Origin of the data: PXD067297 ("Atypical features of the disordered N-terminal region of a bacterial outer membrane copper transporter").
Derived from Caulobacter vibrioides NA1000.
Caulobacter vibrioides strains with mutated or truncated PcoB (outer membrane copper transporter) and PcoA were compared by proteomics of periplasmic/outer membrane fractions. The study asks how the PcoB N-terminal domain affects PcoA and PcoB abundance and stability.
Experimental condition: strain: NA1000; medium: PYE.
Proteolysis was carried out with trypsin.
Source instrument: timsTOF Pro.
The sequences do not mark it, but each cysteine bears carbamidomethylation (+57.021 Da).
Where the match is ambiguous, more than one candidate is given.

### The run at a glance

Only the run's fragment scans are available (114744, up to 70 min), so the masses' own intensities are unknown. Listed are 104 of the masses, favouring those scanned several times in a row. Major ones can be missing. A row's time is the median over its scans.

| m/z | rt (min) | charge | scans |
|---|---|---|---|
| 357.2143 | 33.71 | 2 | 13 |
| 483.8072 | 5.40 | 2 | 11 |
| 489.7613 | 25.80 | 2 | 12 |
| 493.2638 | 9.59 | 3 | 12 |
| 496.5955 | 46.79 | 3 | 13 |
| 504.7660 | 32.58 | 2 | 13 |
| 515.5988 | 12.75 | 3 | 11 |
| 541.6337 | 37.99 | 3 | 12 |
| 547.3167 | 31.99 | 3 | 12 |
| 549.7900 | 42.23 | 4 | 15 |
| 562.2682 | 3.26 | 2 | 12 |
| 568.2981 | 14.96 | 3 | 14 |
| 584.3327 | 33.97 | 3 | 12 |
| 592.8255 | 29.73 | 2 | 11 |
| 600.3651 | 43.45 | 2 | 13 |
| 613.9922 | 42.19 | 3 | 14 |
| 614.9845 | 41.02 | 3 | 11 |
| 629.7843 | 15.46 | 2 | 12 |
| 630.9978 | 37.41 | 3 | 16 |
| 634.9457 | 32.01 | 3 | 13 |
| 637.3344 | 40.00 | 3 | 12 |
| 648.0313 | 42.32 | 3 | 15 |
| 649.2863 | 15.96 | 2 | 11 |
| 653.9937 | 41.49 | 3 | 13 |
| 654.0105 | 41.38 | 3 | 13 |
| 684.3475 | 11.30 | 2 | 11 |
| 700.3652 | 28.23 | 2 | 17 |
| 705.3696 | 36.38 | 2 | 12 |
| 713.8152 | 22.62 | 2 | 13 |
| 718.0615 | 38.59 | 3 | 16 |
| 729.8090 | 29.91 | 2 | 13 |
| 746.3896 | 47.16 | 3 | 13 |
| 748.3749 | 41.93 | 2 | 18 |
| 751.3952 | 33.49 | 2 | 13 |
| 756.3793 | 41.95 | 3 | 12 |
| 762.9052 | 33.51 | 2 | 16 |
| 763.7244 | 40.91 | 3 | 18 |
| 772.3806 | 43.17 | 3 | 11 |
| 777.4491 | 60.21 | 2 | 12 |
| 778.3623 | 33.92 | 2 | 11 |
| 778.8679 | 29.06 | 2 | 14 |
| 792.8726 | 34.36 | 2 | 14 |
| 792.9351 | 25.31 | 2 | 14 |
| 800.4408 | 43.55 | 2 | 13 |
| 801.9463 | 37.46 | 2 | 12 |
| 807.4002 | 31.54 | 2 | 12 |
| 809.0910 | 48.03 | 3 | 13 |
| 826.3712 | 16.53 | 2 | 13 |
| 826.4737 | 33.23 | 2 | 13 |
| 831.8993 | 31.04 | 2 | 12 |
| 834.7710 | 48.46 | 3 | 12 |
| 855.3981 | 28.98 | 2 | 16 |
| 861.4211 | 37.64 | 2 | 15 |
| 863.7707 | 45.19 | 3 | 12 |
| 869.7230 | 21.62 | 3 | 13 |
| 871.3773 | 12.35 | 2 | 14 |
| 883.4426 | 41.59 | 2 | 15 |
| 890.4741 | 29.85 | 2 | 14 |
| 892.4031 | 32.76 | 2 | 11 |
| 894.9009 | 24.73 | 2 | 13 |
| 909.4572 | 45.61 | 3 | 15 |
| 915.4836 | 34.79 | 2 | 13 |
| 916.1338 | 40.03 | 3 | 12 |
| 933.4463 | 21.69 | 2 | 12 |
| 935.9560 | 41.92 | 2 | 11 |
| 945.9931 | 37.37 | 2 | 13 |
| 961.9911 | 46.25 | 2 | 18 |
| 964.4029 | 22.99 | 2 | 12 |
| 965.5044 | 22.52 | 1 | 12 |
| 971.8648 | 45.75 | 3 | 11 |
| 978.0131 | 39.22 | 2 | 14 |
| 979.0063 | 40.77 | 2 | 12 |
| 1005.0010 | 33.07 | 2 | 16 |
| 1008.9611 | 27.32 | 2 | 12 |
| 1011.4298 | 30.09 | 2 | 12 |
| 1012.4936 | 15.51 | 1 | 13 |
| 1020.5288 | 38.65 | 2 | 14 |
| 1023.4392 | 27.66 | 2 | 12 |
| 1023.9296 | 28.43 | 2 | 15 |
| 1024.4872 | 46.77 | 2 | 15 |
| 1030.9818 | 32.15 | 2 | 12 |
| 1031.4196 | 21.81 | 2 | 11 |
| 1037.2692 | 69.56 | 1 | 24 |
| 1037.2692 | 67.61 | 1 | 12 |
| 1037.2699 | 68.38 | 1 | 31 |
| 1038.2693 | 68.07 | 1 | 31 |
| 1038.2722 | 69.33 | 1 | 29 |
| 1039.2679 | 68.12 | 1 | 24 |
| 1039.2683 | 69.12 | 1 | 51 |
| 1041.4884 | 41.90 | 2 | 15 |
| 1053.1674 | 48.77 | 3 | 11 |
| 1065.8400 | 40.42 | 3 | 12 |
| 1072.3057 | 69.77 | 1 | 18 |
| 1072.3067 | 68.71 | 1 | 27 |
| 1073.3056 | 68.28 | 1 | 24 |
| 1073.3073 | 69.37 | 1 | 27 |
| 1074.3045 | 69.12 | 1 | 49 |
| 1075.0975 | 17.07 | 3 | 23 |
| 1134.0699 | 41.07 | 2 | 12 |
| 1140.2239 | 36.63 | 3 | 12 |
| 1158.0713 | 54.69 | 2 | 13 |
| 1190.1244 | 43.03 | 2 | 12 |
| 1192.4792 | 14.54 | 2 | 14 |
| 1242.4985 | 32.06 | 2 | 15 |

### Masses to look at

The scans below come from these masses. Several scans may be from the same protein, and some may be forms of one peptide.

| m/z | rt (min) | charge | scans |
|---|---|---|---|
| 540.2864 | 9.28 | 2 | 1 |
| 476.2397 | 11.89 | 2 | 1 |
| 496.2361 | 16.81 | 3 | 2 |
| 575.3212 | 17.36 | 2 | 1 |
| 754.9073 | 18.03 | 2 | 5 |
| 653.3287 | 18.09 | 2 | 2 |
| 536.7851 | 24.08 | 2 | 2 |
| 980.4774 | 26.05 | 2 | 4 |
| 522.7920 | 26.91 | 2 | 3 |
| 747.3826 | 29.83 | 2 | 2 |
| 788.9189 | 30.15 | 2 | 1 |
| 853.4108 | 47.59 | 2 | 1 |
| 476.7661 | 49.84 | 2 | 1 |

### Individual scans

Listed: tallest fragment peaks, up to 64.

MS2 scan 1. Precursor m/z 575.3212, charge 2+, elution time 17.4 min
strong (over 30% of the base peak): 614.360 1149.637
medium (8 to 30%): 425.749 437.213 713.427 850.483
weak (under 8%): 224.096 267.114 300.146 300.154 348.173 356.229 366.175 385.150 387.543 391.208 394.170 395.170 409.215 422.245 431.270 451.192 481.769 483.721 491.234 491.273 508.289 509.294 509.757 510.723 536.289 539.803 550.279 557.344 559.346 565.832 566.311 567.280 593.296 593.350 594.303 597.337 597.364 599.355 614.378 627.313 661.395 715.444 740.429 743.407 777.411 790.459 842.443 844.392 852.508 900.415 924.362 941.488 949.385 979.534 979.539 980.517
Matches:
1. AVEHVGPSVVR (confidence 99%)
Source protein: DegQ-family trypsin-like serine prototease (CCNA_00738, A0A0H3C5F5)
What each peak is: 300.15 = b3 | 356.23 = y3-17 | 366.18 = int VEH | 391.21 = int HVGP | 409.22 = a4 | 425.75 = y8(2+) | 437.21 = b4 | 508.29 = a5 | 536.29 = b5 | 539.80 = y10(2+) | 557.34 = y5 | 566.31 = parent-18(2+) | 593.30 = b6 | 597.34 = y6-17 | 614.36 = y6 | 713.43 = y7 | 850.48 = y8 | 979.53 = y9 | 1149.64 = parent

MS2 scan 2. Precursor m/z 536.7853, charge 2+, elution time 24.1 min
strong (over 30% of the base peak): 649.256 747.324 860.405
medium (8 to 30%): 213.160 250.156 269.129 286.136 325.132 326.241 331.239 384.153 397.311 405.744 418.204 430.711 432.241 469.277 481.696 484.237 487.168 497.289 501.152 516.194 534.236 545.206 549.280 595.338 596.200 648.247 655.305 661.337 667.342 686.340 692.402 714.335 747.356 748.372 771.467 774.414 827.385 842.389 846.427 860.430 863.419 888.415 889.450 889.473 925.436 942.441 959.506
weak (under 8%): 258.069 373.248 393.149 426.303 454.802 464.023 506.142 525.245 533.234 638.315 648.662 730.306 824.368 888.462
Matches:
1. VLIVDDNER (confidence 99%)
Source protein: Response regulator PleD (pleD, B8GZM2)
What each peak is: 213.16 = b2 | 326.24 = b3 | 418.20 = y3 | 430.71 = y7(2+) | 533.23 = y4 | 648.25 = y5 | 730.31 = y6-17 | 747.32 = y6 | 842.39 = y7-18 | 860.41 = y7

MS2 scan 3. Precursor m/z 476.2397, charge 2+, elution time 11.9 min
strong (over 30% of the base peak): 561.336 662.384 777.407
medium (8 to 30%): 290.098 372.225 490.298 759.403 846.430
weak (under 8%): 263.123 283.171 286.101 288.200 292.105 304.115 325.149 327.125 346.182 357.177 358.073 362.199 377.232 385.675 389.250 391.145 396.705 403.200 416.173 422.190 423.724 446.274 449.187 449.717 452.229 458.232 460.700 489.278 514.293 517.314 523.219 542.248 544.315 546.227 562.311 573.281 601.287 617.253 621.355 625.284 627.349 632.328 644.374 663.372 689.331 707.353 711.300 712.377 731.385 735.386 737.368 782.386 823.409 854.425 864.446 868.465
Matches:
1. SSDTATTLR (confidence 99%)
Source protein: YCII-related domain protein (CCNA_00394, A0A0H3C3I1)
What each peak is: 286.10 = int SDT-18 | 288.20 = y2 | 290.10 = b3 | 304.12 = int SDT | 372.23 = y3-17 | 389.25 = y3 | 391.15 = b4 | 423.72 = y8-18(2+) | 490.30 = y4 | 544.32 = y5-17 | 561.34 = y5 | 644.37 = y6-18 | 662.38 = y6 | 759.40 = y7-18 | 777.41 = y7 | 846.43 = y8-18 | 864.45 = y8

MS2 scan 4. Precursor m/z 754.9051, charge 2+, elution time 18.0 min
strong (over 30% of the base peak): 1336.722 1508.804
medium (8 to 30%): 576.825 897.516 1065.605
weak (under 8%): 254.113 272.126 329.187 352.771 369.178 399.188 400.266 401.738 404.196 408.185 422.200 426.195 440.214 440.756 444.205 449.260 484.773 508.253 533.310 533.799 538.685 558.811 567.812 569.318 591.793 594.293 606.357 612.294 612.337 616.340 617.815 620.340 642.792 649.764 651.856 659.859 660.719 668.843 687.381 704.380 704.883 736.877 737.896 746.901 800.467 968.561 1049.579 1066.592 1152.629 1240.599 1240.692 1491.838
Matches:
1. TAPSSPAPLATDKPR (confidence 99%)
Source protein: Inositol ABC transport system, permease protein IatP (iatP, A0A0H3C5V7)
What each peak is: 254.11 = int PSS-18 | 272.13 = int PSS | 369.18 = int PSSP | 400.27 = y3 | 426.20 = b5-18 | 440.21 = int PSSPA | 440.76 = y8-17(2+) | 444.21 = b5 | 449.26 = y8(2+) | 484.77 = y9(2+) | 533.31 = y10(2+) | 567.81 = y11-18(2+) | 576.83 = y11(2+) | 594.29 = b7-18 | 612.29 = b7 | 616.34 = y5 | 620.34 = y12(2+) | 659.86 = y13-18(2+) | 687.38 = y6 | 704.38 = y14(2+) | 704.88 = y14(2+) M+1 | 800.47 = y7 | 897.52 = y8 | 968.56 = y9 | 1065.61 = y10 | 1152.63 = y11 | 1336.72 = y13 | 1508.80 = parent

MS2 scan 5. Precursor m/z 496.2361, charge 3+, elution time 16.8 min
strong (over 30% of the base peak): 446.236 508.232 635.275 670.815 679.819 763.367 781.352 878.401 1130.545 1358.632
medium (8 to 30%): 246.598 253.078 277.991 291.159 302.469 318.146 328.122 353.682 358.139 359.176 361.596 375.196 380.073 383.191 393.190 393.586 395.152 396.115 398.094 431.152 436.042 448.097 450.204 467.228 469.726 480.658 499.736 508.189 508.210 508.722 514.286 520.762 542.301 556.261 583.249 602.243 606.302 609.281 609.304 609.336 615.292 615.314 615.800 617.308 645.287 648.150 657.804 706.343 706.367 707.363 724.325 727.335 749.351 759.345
Matches:
1. GAETLHDGPYAEAR (confidence 99%)
Source protein: YCII-related domain protein (CCNA_00394, A0A0H3C3I1)
What each peak is: 318.15 = int GPY | 353.68 = y6(2+) | 375.20 = y3 | 446.24 = y4 | 467.23 = int TLHD | 508.23 = y9(2+) | 556.26 = y10-17(2+) | 606.30 = y11-18(2+) | 609.30 = b6 | 615.29 = y11(2+) | 615.80 = y11(2+) M+1 | 670.82 = y12-18(2+) | 679.82 = y12(2+) | 706.34 = y6 | 724.33 = b7 | 763.37 = y7 | 781.35 = b8 | 878.40 = b9 | 1358.63 = y12

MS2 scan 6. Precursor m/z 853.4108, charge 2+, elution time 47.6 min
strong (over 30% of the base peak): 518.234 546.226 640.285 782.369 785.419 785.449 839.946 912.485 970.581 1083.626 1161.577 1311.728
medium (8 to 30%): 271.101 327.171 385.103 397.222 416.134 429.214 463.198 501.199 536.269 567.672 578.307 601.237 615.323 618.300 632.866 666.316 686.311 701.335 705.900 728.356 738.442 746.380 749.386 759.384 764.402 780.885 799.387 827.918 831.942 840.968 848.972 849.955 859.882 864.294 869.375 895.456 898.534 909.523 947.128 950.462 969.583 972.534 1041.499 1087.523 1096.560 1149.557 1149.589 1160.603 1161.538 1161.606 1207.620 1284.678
Matches:
1. MGDELPLDAVSVMSGGK (confidence 90%)
Source protein: Aryl-alcohol dehydrogenase (CCNA_02479, A0A0H3C967)
What each peak is: 518.23 = a5 | 546.23 = b5 | 759.38 = y15(2+) | 764.40 = y8 | 950.46 = y10 | 1041.50 = b10 | 1160.60 = y12 | 1161.61 = y12 M+1

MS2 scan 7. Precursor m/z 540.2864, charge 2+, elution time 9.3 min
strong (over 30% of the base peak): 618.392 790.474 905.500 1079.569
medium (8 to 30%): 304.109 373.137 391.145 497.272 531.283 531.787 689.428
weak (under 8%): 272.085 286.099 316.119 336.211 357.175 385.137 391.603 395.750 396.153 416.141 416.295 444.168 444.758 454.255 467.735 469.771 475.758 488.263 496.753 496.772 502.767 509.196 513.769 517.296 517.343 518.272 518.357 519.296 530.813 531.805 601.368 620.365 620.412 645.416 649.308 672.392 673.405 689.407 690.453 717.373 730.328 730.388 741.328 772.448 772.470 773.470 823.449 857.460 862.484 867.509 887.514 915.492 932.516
Against scan 3, this peptide measures about 128.09 Da heavier. The peaks in common include that scan's b4. Moved by the same mass: scan 3's y2 to 416.30 (y3 here), y3 to 517.34 (y4 here), y4 to 618.39 (y5 here), y5 to 689.43 (y6 here), y6 to 790.47 (y7 here).
Matches:
1. SSDTATTLRK (confidence 99%)
Source protein: YCII-related domain protein (CCNA_00394, A0A0H3C3I1)
What each peak is: 272.09 = b3-18 | 336.21 = y6-18(2+) | 373.14 = b4-18 | 391.15 = b4 | 416.30 = y3 | 444.17 = b5-18 | 488.26 = y9-17(2+) | 496.77 = y9(2+) | 497.27 = y9(2+) M+1 | 517.34 = y4 | 531.28 = parent-18(2+) | 531.79 = parent-18(2+) M+1 | 601.37 = y5-17 | 618.39 = y5 | 689.43 = y6 | 772.47 = y7-18 | 790.47 = y7 | 905.50 = y8 | 1079.57 = parent

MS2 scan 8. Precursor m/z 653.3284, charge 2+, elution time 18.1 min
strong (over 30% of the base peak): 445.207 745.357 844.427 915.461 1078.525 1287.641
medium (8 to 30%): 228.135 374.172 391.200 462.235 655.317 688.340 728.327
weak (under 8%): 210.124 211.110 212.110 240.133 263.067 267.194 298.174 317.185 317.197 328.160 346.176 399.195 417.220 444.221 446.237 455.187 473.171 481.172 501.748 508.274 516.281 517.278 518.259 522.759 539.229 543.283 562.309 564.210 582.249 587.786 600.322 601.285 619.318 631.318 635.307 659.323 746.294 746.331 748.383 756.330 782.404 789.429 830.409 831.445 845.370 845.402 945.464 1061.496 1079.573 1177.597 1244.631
Matches:
1. QVYAVGGNAEAAR (confidence 99%)
Source protein: Inositol ABC transport system, permease protein IatP (iatP, A0A0H3C5V7)
What each peak is: 210.12 = b2-18 | 211.11 = b2-17 | 228.14 = b2 | 317.20 = y3 | 328.16 = int VGGN | 374.17 = b3-17 | 391.20 = b3 | 444.22 = b4-18 | 445.21 = b4-17 | 446.24 = y4 | 462.24 = b4 | 517.28 = y5 | 543.28 = b5-18 | 600.32 = b6-18 | 631.32 = y6 | 688.34 = y7 | 728.33 = y8-17 | 745.36 = y8 | 844.43 = y9 | 915.46 = y10 | 1061.50 = y11-17 | 1078.53 = y11 | 1177.60 = y12

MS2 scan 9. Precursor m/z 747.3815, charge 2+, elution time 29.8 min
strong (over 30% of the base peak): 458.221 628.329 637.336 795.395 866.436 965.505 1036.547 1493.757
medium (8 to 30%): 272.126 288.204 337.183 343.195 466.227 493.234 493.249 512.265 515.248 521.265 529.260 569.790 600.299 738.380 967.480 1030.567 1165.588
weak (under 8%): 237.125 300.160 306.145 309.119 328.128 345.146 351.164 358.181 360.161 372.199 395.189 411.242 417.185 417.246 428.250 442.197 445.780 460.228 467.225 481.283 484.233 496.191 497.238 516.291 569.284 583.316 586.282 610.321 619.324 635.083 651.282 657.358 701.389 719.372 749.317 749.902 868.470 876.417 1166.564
Matches:
1. LGSAEAVAGTGYELR (confidence 99%)
Source protein: Inositol ABC transport system, permease protein IatP (iatP, A0A0H3C5V7)
What each peak is: 272.13 = int AEA | 288.20 = y2 | 417.25 = y3 | 458.22 = b5 | 529.26 = b6 | 610.32 = b7-18 | 619.32 = y5-18 | 628.33 = b7 | 637.34 = y5 | 738.38 = y6 | 795.40 = y7 | 866.44 = y8 | 965.51 = y9 | 1036.55 = y10 | 1165.59 = y11 | 1493.76 = parent

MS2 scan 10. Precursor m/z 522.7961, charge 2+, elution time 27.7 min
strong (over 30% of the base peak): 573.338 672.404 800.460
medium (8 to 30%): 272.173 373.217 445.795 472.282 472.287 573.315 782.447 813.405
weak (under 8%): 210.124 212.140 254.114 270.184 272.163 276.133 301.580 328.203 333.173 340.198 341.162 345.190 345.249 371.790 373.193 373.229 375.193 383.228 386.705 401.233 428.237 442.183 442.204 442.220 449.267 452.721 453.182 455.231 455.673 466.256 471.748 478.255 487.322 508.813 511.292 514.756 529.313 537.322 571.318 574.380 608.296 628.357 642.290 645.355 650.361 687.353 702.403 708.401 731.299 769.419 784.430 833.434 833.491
Matches:
1. LMQVTVTPR (confidence 99%)
Source protein: DegQ-family trypsin-like serine prototease (CCNA_00738, A0A0H3C5F5)
What each peak is: 272.17 = y2 | 345.19 = a3 | 373.19 = b3 | 373.22 = y3 | 455.23 = b4-17 | 466.26 = y8(2+) | 472.29 = y4 | 573.32 = b5 | 573.34 = y5 | 672.40 = y6 | 782.45 = y7-18 | 800.46 = y7

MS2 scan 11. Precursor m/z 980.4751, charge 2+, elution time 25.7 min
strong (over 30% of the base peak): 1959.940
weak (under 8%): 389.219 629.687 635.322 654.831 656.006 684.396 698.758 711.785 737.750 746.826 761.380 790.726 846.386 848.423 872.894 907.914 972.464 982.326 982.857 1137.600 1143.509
Matches:
1. AFAVIADEAHSSQTGEAAGK (confidence 60%)
Source protein: Type I restriction-modification system restriction subunit (CCNA_00659, A0A0H3C5A5), if the peptide is right
What each peak is: 389.22 = b4 | 761.38 = y8 | 848.42 = y9 | 1959.94 = parent

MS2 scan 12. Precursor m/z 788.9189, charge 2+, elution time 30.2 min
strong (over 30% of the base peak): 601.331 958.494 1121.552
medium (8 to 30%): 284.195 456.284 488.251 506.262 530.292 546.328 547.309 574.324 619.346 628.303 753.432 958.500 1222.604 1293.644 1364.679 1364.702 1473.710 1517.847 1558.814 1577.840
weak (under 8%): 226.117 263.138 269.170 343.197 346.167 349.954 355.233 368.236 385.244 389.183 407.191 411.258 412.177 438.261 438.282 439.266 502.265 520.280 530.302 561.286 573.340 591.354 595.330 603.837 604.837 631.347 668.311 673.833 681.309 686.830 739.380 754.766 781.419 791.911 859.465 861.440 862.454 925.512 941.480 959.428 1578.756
Matches:
1. VLAATYPTEGANTLR (confidence 99%)
Source protein: 5-methylcytosine-specific restriction enzyme MRR (CCNA_00658, A0A0H3C4A5)
What each peak is: 284.20 = b3 | 355.23 = b4 | 407.19 = int AATY | 456.28 = b5 | 561.29 = y10(2+) | 574.32 = y5 | 601.33 = b6-18 | 619.35 = b6 | 631.35 = y6 | 673.83 = y13-18(2+) | 739.38 = y14(2+) | 861.44 = y8 | 941.48 = y9-17 | 958.49 = y9 | 1121.55 = y10 | 1222.60 = y11 | 1293.64 = y12 | 1364.68 = y13

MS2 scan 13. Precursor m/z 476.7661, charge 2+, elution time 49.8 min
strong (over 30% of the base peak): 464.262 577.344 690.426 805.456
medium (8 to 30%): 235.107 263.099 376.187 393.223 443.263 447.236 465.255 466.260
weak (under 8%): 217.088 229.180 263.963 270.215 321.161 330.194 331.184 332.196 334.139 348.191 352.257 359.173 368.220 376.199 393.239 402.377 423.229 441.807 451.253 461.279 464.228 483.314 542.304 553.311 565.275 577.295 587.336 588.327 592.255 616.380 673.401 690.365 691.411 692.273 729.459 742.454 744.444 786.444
Matches:
1. FDLLAFAR (confidence 99%)
Source protein: Inositol ABC transport system, permease protein IatP (iatP, A0A0H3C5V7)
What each peak is: 235.11 = a2 | 263.10 = b2 | 332.20 = int LAF | 348.19 = a3 | 376.19 = b3 | 376.20 = y3-17 | 393.22 = y3 | 447.24 = y4-17 | 464.26 = y4 | 542.30 = b5-18 | 577.34 = y5 | 673.40 = y6-17 | 690.43 = y6 | 805.46 = y7

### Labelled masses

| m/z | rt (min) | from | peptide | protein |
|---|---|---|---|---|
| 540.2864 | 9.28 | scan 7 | SSDTATTLRK | YCII-related domain protein (A0A0H3C3I1) |
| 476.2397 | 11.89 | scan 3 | SSDTATTLR | YCII-related domain protein (A0A0H3C3I1) |
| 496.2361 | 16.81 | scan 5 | GAETLHDGPYAEAR | YCII-related domain protein (A0A0H3C3I1) |
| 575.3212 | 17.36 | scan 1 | AVEHVGPSVVR | DegQ-family trypsin-like serine prototease (A0A0H3C5F5) |
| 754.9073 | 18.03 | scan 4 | TAPSSPAPLATDKPR | iatP |
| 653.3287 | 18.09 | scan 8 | QVYAVGGNAEAAR | iatP |
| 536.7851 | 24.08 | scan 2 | VLIVDDNER | pleD |
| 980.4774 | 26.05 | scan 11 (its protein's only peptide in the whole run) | AFAVIADEAHSSQTGEAAGK (uncertain) | Type I restriction-modification system restriction subunit (A0A0H3C5A5), if the peptide is right (rests on one peptide) |
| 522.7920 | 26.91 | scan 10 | LMQVTVTPR | DegQ-family trypsin-like serine prototease (A0A0H3C5F5) |
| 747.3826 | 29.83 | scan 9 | LGSAEAVAGTGYELR | iatP |
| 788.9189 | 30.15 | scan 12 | VLAATYPTEGANTLR | 5-methylcytosine-specific restriction enzyme MRR (A0A0H3C4A5) |
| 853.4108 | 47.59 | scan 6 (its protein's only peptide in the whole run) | MGDELPLDAVSVMSGGK | Aryl-alcohol dehydrogenase (A0A0H3C967) (rests on one peptide) |
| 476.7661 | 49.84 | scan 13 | FDLLAFAR | iatP |

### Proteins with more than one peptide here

- Scans 1 and 10: 2 peptides of DegQ-family trypsin-like serine prototease (CCNA_00738, A0A0H3C5F5). These scans cover residues 66-76 and 349-357 of its 363 residues.
- Scans 3, 5 and 7: 3 peptides of YCII-related domain protein (CCNA_00394, A0A0H3C3I1). These scans cover residues 50-59 and 62-75 of its 116 residues.
- Scans 4, 8, 9 and 13: 4 peptides of Inositol ABC transport system, permease protein IatP (iatP, A0A0H3C5V7). These scans cover residues 2-24, 205-217 and 249-263 of its 332 residues.